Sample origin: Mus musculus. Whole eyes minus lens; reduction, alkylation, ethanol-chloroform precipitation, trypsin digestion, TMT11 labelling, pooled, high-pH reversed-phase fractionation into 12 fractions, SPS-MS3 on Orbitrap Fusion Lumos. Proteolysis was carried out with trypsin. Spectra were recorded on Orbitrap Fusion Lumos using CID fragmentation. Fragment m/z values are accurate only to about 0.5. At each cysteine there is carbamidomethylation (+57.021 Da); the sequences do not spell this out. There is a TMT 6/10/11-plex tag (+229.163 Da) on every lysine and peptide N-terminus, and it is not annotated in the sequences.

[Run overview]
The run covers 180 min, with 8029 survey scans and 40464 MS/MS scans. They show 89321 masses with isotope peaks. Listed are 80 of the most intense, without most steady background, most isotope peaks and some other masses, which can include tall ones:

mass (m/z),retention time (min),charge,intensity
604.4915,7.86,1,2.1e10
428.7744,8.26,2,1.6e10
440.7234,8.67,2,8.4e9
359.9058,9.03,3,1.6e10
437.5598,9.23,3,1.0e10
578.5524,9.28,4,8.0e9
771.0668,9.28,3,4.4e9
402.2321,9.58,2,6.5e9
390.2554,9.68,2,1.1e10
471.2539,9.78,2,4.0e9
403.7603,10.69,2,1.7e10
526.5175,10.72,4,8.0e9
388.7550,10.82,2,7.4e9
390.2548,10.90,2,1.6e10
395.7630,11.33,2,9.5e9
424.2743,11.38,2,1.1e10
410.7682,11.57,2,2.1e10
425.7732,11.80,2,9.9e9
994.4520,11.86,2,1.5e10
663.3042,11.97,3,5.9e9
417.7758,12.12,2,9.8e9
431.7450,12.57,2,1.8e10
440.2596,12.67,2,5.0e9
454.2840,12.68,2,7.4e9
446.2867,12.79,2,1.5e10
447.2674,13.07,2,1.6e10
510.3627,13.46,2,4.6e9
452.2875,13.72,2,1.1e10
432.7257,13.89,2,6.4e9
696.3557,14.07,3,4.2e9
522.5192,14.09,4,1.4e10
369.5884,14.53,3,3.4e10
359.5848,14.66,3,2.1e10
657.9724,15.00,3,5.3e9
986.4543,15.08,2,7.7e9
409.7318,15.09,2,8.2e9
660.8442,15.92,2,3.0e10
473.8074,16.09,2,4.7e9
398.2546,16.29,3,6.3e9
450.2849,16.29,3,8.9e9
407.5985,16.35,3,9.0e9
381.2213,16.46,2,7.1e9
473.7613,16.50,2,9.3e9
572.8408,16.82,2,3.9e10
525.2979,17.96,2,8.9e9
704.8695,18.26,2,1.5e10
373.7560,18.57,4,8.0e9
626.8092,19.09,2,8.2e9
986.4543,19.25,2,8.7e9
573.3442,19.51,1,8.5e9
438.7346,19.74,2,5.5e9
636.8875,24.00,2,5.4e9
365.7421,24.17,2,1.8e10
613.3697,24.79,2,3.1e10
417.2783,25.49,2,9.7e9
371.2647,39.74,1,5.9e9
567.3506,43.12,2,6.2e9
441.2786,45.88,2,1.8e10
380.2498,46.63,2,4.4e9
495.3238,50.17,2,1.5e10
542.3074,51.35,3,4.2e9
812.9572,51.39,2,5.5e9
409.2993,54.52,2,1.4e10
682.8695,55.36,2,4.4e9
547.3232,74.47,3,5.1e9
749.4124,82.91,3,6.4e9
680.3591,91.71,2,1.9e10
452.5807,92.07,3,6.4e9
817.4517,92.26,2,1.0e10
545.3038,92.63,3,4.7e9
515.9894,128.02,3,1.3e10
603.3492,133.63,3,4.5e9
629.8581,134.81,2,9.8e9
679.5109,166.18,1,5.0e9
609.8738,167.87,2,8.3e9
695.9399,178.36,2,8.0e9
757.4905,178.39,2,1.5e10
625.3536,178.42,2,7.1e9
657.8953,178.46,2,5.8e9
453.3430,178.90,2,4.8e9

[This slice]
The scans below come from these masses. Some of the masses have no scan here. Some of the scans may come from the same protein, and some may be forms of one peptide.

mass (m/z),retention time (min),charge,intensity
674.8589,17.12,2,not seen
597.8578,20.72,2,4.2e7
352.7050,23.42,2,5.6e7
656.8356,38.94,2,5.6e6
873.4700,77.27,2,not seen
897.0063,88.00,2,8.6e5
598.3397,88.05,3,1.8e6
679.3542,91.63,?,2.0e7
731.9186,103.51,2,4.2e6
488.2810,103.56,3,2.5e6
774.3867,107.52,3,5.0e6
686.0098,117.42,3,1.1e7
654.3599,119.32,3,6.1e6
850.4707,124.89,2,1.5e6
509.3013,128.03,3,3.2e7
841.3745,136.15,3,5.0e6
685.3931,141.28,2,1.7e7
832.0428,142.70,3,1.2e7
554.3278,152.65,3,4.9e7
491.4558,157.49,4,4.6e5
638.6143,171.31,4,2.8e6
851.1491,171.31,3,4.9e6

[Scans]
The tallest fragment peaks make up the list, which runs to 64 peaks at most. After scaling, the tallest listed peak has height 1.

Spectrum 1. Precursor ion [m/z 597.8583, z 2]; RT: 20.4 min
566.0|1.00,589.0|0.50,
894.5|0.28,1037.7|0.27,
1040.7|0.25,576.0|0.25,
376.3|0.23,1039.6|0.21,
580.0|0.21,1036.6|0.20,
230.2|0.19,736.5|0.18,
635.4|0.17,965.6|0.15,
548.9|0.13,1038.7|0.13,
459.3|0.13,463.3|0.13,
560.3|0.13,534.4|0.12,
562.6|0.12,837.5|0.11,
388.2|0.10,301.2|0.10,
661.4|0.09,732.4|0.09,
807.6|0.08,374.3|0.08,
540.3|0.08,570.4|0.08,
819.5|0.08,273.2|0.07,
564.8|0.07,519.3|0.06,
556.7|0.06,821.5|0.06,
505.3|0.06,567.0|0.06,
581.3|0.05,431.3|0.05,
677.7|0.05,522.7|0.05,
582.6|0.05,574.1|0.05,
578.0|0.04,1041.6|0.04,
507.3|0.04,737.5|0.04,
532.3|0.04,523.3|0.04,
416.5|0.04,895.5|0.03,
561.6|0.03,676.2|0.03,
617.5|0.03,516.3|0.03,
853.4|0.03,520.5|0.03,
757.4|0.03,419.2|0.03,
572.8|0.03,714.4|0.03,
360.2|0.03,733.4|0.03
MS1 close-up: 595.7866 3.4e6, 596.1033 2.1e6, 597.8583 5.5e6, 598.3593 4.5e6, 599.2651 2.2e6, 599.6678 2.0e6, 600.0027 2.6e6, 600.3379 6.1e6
Best match: ASATTASK [secure]
From: Nascent polypeptide-associated complex subunit alpha, muscle-specific form (Naca, P70670)
Assignments: y1 376.3 | y2 463.3 | y3 534.4 | y4 635.4 | y5 736.5 | y6 807.6 | y7 894.5 | b1 301.2 | b2 388.2 | b3 459.3 | b4 560.3 | b5 661.4 | b6 732.4 | b7 819.5 | y3-H2O 516.3 | b6-H2O 714.4 | a1 273.2 | a2 360.2 | a3 431.3 | a4 532.3 | p-H2O++ 589.0 | b6 iso1 733.4 | y5 iso1 737.5 | y7 iso1 895.5

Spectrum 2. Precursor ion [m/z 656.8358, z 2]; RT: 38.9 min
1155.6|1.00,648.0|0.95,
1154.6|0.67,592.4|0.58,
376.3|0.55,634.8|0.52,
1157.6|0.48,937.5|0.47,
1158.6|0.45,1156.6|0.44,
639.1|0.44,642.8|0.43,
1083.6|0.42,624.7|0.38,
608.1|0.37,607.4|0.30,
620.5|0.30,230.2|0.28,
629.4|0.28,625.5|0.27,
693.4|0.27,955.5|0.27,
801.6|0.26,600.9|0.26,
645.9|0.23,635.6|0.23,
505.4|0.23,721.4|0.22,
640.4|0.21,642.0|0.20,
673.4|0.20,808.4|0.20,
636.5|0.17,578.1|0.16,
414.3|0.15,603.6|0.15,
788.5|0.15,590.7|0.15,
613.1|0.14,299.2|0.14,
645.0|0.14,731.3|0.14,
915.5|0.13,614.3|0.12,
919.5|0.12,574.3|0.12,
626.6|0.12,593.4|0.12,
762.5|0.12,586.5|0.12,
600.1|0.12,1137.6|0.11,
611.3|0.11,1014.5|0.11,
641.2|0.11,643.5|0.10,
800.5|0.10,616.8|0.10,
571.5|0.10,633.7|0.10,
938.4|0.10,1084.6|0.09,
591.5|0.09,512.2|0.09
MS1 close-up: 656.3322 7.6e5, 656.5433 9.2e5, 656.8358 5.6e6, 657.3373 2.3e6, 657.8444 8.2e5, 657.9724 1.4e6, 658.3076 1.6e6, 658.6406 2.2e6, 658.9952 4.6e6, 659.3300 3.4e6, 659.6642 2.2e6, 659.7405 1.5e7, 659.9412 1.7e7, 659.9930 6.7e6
Best match: M(ox)SSPCEK [probable]
From: Ecotropic viral integration site 5 like (Evi5l, H3BKQ3)
Assignments: y1 376.3 | y2 505.4 | y4 762.5 | b5 808.4 | b6 937.5 | b6-H2O or y6-NH3 919.5 | p-H2O++ 648.0 | b6 iso1 938.4

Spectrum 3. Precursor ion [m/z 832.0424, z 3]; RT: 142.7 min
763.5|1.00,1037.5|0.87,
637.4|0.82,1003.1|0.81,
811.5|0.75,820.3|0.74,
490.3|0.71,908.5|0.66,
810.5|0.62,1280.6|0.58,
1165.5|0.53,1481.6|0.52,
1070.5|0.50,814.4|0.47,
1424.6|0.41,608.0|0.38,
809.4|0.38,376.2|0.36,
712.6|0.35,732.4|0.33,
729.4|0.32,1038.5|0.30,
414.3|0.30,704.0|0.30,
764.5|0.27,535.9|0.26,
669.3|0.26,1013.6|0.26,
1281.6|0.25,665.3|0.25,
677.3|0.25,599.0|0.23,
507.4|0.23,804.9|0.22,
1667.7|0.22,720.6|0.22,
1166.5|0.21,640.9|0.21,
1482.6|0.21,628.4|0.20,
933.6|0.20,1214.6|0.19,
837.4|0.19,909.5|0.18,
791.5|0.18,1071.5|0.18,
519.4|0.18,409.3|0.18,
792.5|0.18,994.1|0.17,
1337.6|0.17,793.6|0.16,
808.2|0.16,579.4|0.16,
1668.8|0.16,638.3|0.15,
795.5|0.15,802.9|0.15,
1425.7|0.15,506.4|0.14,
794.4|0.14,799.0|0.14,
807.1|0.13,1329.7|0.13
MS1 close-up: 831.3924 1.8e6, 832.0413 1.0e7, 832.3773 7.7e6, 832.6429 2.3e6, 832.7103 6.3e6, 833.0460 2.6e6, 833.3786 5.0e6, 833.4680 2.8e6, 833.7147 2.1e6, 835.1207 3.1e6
Best match: FEGNCAEQDGSGWW(kyn)M(ox)NK [probable]
From: Fibrinogen gamma chain (Fgg, Q8VCM7)
Assignments: y1 376.2 | y2 490.3 | y3 637.4 | y4++ 414.3 | y5 1013.6 | y5++ 507.4 | y6 1070.5 | y6++ 535.9 | y7++ 579.4 | y8 1214.6 | y8++ 608.0 | y9 1329.7 | y9++ 665.3 | y10++ 729.4 | b2 506.4 | b4 677.3 | b5 837.4 | b6 908.5 | b7 1037.5 | b7++ 519.4 | b8 1165.5 | b9 1280.6 | b9++ 640.9 | b10 1337.6 | b10++ 669.3 | b11 1424.6 | b11++ 712.6 | b12 1481.6 | b13 1667.7 | b15++ 1003.1 | y4-H2O 809.4 | y8-H2O++ 599.0 | b11-H2O++ 704.0 | b12-H2O++ 732.4 | b15-H2O++ 994.1 | b5-NH3 or y12-H2O++ 820.3 | y3 iso1 638.3 | b7 iso1 1038.5 | y6 iso1 1071.5 | b8 iso1 1166.5 | b9 iso1 1281.6 | b11 iso1 1425.7 | b12 iso1 1482.6 | b13 iso1 1668.8

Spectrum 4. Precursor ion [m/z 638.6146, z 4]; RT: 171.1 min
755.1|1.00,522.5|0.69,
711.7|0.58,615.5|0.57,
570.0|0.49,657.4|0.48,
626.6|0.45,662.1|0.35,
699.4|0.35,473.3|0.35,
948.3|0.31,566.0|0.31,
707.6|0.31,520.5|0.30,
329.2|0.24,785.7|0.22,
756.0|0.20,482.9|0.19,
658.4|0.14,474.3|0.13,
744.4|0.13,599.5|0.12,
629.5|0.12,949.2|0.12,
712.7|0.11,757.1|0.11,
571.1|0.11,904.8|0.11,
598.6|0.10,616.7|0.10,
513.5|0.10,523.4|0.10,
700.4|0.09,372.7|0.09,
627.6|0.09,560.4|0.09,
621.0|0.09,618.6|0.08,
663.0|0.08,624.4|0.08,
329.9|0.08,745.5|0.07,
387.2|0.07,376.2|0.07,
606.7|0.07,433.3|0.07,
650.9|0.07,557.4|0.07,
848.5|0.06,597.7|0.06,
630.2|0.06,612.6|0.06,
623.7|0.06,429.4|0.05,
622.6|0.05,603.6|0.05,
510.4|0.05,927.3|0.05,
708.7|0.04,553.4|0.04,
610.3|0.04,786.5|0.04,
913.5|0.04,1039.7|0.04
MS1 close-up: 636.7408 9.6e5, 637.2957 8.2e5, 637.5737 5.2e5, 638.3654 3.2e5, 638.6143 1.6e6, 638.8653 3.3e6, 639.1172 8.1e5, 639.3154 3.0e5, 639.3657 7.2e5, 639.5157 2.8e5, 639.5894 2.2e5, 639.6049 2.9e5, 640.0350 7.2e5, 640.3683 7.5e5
Best match: EAPATPSVGVIAVSGEISPSPK [secure]
From: Nascent polypeptide-associated complex subunit alpha, muscle-specific form (Naca, P70670)
Assignments: y1 376.2 | y2 473.3 | y3 560.4 | y4 657.4 | y4++ 329.2 | y5 744.4 | y5++ 372.7 | y6++ 429.4 | y8++ 522.5 | y9++ 566.0 | y10++ 615.5 | y11++ 650.9 | y12++ 707.6 | y14++ 785.7 | y17++ 927.3 | b5 699.4 | b9 1039.7 | b9++ 520.5 | b11++ 626.6 | b12++ 662.1 | b13++ 711.7 | b14++ 755.1 | b17++ 904.8 | b18++ 948.3 | y2 iso1 474.3 | y4 iso1 658.4 | b5 iso1 700.4 | y5 iso1 745.5

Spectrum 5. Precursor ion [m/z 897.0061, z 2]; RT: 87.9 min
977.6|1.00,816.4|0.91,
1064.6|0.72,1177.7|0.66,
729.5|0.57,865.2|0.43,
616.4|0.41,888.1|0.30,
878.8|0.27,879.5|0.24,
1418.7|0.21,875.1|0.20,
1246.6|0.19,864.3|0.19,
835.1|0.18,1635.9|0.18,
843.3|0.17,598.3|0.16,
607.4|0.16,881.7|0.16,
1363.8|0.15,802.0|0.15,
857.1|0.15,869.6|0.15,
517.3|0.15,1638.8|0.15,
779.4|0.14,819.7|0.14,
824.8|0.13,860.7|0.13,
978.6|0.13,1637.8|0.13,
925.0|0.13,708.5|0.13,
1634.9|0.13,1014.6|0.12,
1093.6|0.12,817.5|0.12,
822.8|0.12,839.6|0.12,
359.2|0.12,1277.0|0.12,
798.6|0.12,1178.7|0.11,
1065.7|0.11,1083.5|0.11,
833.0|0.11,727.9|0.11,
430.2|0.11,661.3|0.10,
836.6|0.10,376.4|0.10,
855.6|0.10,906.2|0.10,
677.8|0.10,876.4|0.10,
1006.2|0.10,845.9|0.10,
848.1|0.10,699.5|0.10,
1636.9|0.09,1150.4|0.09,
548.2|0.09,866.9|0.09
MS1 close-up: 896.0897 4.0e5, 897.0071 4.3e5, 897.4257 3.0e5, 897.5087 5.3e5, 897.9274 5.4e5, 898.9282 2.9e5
Best match: EASVLSPTATSSGK [secure]
From: Nascent polypeptide-associated complex subunit alpha, muscle-specific form (Naca, P70670)
Assignments: y1 376.4 | y4 607.4 | y5 708.5 | y6 779.4 | y8 977.6 | y9 1064.6 | y10 1177.7 | y12 1363.8 | b1 359.2 | b2 430.2 | b3 517.3 | b4 616.4 | b5 729.5 | b6 816.4 | b8 1014.6 | b4-H2O 598.3 | b6-H2O 798.6 | p-H2O++ 888.1 | b6 iso1 817.5 | y8 iso1 978.6 | y9 iso1 1065.7 | y10 iso1 1178.7

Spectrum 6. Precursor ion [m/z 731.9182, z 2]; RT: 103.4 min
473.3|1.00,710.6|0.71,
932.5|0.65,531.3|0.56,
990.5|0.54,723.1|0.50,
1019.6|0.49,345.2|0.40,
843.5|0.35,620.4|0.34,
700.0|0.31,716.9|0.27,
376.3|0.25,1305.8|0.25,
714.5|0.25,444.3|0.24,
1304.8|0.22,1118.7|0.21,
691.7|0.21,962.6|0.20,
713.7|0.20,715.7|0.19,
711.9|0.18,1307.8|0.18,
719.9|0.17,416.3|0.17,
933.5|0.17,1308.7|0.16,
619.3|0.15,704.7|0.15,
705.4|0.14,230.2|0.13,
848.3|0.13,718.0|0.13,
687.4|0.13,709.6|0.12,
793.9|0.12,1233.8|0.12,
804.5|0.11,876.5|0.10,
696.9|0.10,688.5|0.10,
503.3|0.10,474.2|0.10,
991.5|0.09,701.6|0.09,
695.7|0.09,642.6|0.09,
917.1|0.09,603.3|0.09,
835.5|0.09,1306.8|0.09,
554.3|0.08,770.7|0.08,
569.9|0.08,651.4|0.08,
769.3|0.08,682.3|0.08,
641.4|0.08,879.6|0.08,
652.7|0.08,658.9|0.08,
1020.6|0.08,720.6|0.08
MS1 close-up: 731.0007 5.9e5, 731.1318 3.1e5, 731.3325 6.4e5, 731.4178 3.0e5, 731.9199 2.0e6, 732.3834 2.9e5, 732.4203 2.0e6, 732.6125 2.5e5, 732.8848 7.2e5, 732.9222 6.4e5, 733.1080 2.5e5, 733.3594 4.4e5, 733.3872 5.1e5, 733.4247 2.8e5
Best match: DVSPSQFPK [secure]
From: Nascent polypeptide-associated complex subunit alpha, muscle-specific form (Naca, P70670)
Assignments: y1 376.3 | y2 473.3 | y3 620.4 | y5 835.5 | y6 932.5 | y7 1019.6 | y8 1118.7 | b1 345.2 | b2 444.3 | b3 531.3 | b6 843.5 | b7 990.5 | a2 416.3 | a3 503.3 | a5 687.4 | a7 962.6 | p-H2O++ 723.1 | y2 iso1 474.2 | y6 iso1 933.5 | b7 iso1 991.5 | y7 iso1 1020.6

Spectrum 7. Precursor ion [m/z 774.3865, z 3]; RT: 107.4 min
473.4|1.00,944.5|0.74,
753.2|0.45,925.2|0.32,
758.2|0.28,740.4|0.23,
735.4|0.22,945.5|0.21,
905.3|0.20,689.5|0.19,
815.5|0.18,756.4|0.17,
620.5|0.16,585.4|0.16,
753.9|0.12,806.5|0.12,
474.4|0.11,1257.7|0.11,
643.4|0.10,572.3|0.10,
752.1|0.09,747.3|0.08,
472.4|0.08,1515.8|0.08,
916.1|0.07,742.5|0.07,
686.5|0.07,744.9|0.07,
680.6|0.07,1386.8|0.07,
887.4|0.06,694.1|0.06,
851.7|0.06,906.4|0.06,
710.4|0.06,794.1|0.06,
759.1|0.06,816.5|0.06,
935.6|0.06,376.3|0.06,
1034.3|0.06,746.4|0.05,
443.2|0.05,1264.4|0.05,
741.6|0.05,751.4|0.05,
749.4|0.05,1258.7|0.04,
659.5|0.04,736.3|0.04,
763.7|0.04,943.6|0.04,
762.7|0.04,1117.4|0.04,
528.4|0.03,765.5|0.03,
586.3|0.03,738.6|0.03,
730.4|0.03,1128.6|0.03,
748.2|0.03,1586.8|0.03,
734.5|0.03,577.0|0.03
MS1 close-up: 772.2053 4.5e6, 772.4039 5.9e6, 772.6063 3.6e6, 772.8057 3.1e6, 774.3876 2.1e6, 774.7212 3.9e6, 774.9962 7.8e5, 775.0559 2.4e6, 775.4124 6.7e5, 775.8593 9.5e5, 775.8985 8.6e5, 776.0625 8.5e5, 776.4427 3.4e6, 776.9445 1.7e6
Best match: EIITEEPSEEEADM(ox)PK [secure]
From: Nucleolar RNA helicase 2 (Ddx21, Q9JIK5)
Assignments: y1 376.3 | y2 473.4 | y3 620.5 | y4 735.4 | y5 806.5 | y6 935.6 | y10++ 689.5 | b2 472.4 | b3 585.4 | b4 686.5 | b5 815.5 | b6 944.5 | b8 1128.6 | b9 1257.7 | b10 1386.8 | b10++ 694.1 | b11 1515.8 | b11++ 758.2 | b12 1586.8 | b12++ 794.1 | b14++ 925.2 | y11-H2O++ 744.9 | b11-H2O++ 749.4 | b14-H2O++ 916.1 | y2 iso1 474.4 | b3 iso1 586.3 | y4 iso1 736.3 | b5 iso1 816.5 | b6 iso1 945.5 | b9 iso1 1258.7

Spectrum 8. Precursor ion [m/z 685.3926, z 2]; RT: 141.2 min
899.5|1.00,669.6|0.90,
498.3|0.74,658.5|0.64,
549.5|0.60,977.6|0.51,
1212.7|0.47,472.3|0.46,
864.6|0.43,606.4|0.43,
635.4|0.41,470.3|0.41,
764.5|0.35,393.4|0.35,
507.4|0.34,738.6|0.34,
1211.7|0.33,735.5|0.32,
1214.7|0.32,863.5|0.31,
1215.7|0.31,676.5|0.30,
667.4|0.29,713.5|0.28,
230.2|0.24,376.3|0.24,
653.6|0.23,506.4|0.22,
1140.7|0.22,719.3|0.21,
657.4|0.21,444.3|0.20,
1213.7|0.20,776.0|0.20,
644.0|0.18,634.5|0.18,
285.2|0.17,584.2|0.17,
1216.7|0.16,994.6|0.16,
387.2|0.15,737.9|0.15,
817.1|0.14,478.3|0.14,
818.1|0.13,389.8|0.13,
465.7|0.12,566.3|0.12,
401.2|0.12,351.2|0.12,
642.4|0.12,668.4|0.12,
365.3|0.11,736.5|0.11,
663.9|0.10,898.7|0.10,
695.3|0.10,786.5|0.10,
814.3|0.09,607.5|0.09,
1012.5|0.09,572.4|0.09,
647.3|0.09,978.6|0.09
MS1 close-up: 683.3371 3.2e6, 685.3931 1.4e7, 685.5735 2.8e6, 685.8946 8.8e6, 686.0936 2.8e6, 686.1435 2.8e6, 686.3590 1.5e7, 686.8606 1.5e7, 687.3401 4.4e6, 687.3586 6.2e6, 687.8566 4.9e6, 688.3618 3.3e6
Best match: YLEEVMK [secure]
From: Phosphoacetylglucosamine mutase (Pgm3, Q9CYR6)
Assignments: y1 376.3 | y2 507.4 | y3 606.4 | y4 735.5 | y5 864.6 | y6 977.6 | b1 393.4 | b2 506.4 | b3 635.4 | b4 764.5 | b5 863.5 | b6 994.6 | a1 365.3 | p-H2O++ 676.5 | y4 iso1 736.5 | y6 iso1 978.6

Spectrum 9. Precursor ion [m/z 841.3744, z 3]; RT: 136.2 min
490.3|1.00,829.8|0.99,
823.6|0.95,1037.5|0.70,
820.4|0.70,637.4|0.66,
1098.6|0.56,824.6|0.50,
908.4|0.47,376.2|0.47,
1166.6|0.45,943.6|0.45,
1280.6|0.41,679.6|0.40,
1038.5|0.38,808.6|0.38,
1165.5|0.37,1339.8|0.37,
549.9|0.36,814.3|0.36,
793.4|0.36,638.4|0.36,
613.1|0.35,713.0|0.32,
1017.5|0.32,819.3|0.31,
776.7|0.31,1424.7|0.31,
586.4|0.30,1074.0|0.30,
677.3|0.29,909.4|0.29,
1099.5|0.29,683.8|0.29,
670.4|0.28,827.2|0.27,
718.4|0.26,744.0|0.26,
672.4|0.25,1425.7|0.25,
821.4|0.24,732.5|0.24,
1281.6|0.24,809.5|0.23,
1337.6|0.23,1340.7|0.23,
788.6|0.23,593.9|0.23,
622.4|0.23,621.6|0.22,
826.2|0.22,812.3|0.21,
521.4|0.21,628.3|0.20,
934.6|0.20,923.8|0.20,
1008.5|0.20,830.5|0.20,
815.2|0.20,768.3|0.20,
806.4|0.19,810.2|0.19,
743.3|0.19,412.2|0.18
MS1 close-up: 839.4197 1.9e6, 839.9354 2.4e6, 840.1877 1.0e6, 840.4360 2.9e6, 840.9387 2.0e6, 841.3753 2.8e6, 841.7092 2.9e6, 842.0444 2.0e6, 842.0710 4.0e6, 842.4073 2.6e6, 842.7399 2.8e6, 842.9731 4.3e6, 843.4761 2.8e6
Compared with scan 3, the neutral mass is about 28.00 Da heavier. Recurring here: scan 3's b8, b9, b10, b11, b11++, y1, y2 and y3. Shifted by that mass, divided by the ion's charge: that scan's y5++ to 521.4, y6 to 1098.6, y6++ to 549.9, y9++ to 679.6, y10++ to 743.3.
Best match: FEGNCAEQDGSGW(diox)WM(ox)NK [probable]
From: Fibrinogen gamma chain (Fgg, Q8VCM7)
Assignments: y1 376.2 | y2 490.3 | y3 637.4 | y4 823.6 | y4++ 412.2 | y5++ 521.4 | y6 1098.6 | y6++ 549.9 | y9++ 679.6 | y10++ 743.3 | y13++ 923.8 | b4 677.3 | b6 908.4 | b7 1037.5 | b8 1165.5 | b9 1280.6 | b10 1337.6 | b11 1424.7 | b11++ 713.0 | b14++ 943.6 | y4-NH3 806.4 | y9-H2O++ 670.4 | b12-H2O++ 732.5 | b14-H2O++ 934.6 | y3 iso1 638.4 | y4 iso1 824.6 | b6 iso1 909.4 | b7 iso1 1038.5 | y6 iso1 1099.5 | b9 iso1 1281.6 | b11 iso1 1425.7

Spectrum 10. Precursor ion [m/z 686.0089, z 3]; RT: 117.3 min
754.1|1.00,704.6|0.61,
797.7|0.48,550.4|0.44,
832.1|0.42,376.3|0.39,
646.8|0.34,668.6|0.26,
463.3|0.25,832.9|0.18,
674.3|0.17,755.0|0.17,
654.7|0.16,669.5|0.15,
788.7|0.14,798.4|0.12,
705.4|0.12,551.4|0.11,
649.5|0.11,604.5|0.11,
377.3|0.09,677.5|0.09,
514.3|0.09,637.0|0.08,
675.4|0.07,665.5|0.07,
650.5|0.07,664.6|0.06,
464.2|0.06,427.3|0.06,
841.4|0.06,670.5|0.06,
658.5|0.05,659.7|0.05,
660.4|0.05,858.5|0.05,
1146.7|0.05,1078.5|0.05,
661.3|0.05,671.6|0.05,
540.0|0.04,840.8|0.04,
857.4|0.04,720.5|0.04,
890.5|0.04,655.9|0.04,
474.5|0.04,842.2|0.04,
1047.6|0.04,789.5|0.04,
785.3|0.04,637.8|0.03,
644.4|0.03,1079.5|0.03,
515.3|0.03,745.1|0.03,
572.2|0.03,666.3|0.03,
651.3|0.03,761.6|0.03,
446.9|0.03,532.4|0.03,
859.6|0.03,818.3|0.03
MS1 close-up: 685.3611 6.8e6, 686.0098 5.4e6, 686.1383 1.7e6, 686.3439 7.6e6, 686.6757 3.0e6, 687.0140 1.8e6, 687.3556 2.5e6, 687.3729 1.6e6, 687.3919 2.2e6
Best match: TEEATEGMEEAVSSK [secure]
From: Nucleolar RNA helicase 2 (Ddx21, Q9JIK5)
Assignments: y1 376.3 | y2 463.3 | y3 550.4 | y4 649.5 | y5 720.5 | b4 660.4 | b5 761.6 | b6 890.5 | b8 1078.5 | b9++ 604.5 | b10++ 668.6 | b11++ 704.6 | b12++ 754.1 | b13++ 797.7 | y3-H2O 532.4 | b13-H2O++ 788.7 | b14-H2O++ 832.1 | y1 iso1 377.3 | y2 iso1 464.2 | y3 iso1 551.4 | b8 iso1 1079.5

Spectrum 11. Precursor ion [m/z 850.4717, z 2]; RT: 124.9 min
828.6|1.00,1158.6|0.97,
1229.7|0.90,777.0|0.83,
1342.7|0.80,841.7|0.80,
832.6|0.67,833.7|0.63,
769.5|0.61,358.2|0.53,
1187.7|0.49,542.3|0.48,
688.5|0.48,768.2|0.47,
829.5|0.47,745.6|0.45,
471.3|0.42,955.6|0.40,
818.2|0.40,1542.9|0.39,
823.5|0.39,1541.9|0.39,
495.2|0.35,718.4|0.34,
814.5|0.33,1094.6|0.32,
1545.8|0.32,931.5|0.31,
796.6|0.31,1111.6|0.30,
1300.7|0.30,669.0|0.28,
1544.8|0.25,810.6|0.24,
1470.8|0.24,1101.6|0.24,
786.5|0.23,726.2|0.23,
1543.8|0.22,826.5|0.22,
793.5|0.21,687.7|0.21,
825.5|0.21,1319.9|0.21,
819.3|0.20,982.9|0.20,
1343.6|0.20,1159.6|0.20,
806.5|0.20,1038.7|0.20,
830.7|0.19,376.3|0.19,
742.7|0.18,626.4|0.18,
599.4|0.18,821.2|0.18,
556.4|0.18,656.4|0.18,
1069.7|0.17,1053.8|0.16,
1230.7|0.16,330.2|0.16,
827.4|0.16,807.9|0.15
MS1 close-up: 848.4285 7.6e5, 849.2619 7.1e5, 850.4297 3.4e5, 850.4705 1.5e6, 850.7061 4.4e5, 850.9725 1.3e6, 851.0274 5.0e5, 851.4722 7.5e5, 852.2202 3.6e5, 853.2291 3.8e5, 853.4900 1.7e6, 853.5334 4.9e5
Best match: QLAGGIGERPQPTF [secure]
From: Phosphoacetylglucosamine mutase (Pgm3, Q9CYR6)
Assignments: y6 745.6 | y8 931.5 | y10 1101.6 | y11 1158.6 | y12 1229.7 | y13 1342.7 | b1 358.2 | b2 471.3 | b3 542.3 | b4 599.4 | b5 656.4 | b6 769.5 | b7 826.5 | b8 955.6 | b9 1111.6 | b9++ 556.4 | b11++ 669.0 | b13++ 768.2 | b9-NH3 1094.6 | a1 330.2 | p-H2O++ 841.7 | y11 iso1 1159.6 | y12 iso1 1230.7 | y13 iso1 1343.6

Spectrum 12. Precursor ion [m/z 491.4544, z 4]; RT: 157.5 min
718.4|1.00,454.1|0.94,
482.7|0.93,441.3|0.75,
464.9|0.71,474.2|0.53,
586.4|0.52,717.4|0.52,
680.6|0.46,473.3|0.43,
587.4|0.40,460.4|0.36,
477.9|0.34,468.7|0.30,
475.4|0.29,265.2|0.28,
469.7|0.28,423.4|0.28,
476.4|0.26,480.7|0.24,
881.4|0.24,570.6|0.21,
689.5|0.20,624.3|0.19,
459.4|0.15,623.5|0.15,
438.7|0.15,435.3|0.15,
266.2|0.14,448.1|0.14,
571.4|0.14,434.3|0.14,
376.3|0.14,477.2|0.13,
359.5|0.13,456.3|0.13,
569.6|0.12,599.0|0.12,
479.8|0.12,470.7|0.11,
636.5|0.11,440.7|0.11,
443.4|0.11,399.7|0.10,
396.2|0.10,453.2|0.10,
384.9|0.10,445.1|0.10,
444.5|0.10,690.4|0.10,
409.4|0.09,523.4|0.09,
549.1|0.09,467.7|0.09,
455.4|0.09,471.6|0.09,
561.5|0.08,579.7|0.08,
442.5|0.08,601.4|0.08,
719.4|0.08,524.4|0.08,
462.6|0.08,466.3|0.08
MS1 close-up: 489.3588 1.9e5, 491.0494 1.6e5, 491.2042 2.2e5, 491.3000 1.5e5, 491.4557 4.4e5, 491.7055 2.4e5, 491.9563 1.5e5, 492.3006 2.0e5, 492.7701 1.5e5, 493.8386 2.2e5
Best match: no peptide assigned

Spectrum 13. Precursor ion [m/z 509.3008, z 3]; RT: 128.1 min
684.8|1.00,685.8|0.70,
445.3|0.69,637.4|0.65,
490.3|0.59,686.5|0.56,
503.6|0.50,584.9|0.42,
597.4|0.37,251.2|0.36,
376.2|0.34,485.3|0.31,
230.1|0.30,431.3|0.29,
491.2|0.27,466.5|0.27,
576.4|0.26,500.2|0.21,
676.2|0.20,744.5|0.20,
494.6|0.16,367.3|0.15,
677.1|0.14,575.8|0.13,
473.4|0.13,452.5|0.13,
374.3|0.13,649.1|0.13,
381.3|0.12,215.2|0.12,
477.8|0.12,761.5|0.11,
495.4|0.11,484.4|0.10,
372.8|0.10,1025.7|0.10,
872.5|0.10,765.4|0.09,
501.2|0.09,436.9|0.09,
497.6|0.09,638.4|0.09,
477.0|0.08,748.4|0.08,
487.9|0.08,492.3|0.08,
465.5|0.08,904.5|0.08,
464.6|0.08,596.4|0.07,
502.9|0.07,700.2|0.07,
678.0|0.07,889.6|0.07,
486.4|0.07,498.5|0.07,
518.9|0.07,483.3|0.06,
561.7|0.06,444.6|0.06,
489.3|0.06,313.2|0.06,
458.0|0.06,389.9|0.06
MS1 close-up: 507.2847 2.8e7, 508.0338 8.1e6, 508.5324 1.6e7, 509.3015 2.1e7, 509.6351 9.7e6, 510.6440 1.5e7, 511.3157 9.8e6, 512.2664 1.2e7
Best match: RDLFQFNK [secure]
From: LLGL scribble cell polarity complex component 2 (Llgl2, Q3TJ91)
Assignments: y1 376.2 | y2 490.3 | y3 637.4 | y4 765.4 | y6 1025.7 | b2++ 251.2 | b4 761.5 | b4++ 381.3 | b5 889.6 | b5++ 445.3 | b6++ 518.9 | b7++ 575.8 | y4-NH3 748.4 | b2-H2O 483.3 | b2-NH3 484.4 | b3-H2O 596.4 | b3-NH3 597.4 | a2 or y2-NH3 473.4 | p-H2O+++ 503.6 | y3 iso1 638.4

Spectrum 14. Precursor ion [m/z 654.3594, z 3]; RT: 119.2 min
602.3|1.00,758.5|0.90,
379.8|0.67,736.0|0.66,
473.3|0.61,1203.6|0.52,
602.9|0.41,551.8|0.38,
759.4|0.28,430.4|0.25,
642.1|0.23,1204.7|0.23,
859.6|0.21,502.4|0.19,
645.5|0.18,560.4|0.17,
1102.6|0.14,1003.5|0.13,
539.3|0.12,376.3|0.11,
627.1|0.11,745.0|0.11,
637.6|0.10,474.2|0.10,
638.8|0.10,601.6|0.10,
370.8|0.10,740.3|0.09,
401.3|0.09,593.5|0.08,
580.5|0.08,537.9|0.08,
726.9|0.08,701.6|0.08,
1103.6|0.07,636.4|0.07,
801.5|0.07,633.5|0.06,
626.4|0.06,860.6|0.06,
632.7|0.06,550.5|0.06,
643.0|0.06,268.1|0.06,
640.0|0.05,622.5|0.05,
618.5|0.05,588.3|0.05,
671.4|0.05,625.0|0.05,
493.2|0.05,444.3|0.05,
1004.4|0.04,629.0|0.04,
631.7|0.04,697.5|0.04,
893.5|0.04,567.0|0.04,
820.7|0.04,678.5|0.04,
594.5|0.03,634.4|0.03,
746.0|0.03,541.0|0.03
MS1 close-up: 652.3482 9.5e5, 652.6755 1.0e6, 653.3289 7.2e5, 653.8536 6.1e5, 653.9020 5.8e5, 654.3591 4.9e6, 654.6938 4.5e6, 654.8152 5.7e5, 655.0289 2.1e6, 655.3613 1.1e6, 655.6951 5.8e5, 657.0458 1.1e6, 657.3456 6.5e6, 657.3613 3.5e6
Best match: VDPIM(ox)SDVTPTSPK [secure]
From: Nascent polypeptide-associated complex subunit alpha, muscle-specific form (Naca, P70670)
Assignments: y1 376.3 | y2 473.3 | y3 560.4 | y5 758.5 | y5++ 379.8 | y6 859.6 | y6++ 430.4 | b2 444.3 | b5 801.5 | b5++ 401.3 | b7 1003.5 | b7++ 502.4 | b8 1102.6 | b8++ 551.8 | b9 1203.6 | b9++ 602.3 | b11++ 701.6 | b12++ 745.0 | y10-H2O++ 645.5 | b4-H2O 636.4 | b9-H2O++ 593.5 | b10-H2O++ 642.1 | b12-H2O++ 736.0 | a4 626.4 | y2 iso1 474.2 | y6 iso1 860.6 | b7 iso1 1004.4 | b8 iso1 1103.6 | b9 iso1 1204.7

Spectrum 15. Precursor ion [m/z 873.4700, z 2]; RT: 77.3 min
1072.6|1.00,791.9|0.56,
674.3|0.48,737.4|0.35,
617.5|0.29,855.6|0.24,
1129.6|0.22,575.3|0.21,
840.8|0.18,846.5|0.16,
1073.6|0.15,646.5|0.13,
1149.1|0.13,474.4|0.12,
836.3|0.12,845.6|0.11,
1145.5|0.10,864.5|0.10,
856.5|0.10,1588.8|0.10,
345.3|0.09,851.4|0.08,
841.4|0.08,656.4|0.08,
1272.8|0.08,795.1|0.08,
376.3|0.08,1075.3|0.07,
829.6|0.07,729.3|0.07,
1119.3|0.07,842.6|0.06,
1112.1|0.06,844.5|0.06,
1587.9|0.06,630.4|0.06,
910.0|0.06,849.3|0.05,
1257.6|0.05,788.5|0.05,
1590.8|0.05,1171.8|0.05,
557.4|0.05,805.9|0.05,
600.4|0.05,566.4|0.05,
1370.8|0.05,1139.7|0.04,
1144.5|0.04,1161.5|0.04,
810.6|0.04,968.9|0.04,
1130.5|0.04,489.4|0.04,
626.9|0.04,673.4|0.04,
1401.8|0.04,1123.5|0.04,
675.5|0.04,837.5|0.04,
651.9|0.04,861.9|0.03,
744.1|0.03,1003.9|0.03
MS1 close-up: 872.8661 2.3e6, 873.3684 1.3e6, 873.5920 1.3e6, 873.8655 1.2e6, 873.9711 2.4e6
Best match: DETVPENDQIK [secure]
From: A-kinase anchor protein 1, mitochondrial (Akap1, O08715)
Assignments: y1 376.3 | y2 489.4 | y3 617.5 | y5 846.5 | y7 1072.6 | y8 1171.8 | y9 1272.8 | y10 1401.8 | b1 345.3 | b2 474.4 | b3 575.3 | b4 674.3 | b8 1129.6 | b9 1257.6 | b10 1370.8 | y3-NH3 600.4 | y5-NH3 829.6 | b3-H2O 557.4 | b4-H2O 656.4 | a4 646.5 | p-H2O++ 864.5 | b4 iso1 675.5 | y7 iso1 1073.6 | b8 iso1 1130.5

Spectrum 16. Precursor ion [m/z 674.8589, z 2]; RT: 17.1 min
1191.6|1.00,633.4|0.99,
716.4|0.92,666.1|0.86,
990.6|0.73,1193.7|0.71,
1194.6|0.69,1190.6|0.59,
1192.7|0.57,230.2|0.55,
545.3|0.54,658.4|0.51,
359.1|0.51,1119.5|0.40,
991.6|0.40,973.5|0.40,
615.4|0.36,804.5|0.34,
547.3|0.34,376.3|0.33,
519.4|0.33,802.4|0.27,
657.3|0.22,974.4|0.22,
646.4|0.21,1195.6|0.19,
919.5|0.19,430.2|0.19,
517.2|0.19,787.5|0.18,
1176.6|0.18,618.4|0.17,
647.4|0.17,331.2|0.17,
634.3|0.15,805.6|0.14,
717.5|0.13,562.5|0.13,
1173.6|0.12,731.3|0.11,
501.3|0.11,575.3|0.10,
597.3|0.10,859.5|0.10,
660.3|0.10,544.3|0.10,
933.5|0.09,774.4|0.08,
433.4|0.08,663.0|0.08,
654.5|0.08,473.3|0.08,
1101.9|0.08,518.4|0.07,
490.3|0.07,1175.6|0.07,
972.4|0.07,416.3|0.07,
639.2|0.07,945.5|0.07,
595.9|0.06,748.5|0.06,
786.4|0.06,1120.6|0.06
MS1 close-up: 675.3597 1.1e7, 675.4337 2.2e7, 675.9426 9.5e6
Best match: EANGDAGEK [secure]
From: Nucleolar RNA helicase 2 (Ddx21, Q9JIK5)
Assignments: y1 376.3 | y3 562.5 | y4 633.4 | y5 748.5 | y7 919.5 | y8 990.6 | b1 359.1 | b2 430.2 | b3 544.3 | b5 716.4 | b6 787.5 | b8 973.5 | y8-H2O 972.4 | a1 331.2 | a8 945.5 | p-H2O++ 666.1 | y4 iso1 634.3 | b5 iso1 717.5 | b8 iso1 974.4 | y8 iso1 991.6

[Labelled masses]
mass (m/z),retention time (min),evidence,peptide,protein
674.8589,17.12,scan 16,EANGDAGEK,Ddx21
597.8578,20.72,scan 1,ASATTASK,Naca
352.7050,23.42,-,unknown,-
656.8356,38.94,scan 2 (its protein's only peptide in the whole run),M(ox)SSPCEK,Evi5l (rests on one peptide)
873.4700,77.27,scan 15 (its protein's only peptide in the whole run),DETVPENDQIK,Akap1 (rests on one peptide)
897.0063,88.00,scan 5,EASVLSPTATSSGK,Naca
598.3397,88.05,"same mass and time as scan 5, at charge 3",EASVLSPTATSSGK,Naca
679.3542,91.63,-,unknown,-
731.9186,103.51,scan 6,DVSPSQFPK,Naca
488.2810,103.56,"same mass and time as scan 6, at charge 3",DVSPSQFPK,Naca
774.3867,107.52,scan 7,EIITEEPSEEEADM(ox)PK,Ddx21
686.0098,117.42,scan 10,TEEATEGMEEAVSSK,Ddx21
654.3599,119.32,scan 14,VDPIM(ox)SDVTPTSPK,Naca
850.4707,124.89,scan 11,QLAGGIGERPQPTF,Pgm3
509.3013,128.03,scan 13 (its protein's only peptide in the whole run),RDLFQFNK,Llgl2 (rests on one peptide)
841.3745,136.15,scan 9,FEGNCAEQDGSGW(diox)WM(ox)NK,Fgg
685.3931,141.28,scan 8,YLEEVMK,Pgm3
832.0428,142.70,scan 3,FEGNCAEQDGSGWW(kyn)M(ox)NK,Fgg
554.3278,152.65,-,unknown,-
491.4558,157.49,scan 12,unknown,-
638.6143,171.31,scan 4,EAPATPSVGVIAVSGEISPSPK,Naca
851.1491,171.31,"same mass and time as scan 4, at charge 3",EAPATPSVGVIAVSGEISPSPK,Naca

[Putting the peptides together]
- Scans 1, 4, 5, 6 and 14: 5 peptides of Nascent polypeptide-associated complex subunit alpha, muscle-specific form (Naca, P70670). These scans cover residues 811-824, 927-935, 1189-1210, 1521-1528 and 1739-1752 of its 2187 residues.
- Scans 7, 10 and 16: 3 peptides of Nucleolar RNA helicase 2 (Ddx21, Q9JIK5). These scans cover residues 40-54, 111-126 and 135-143 of its 851 residues.
- Scans 8 and 11: 2 peptides of Phosphoacetylglucosamine mutase (Pgm3, Q9CYR6). These scans cover residues 337-343 and 529-542 of its 542 residues.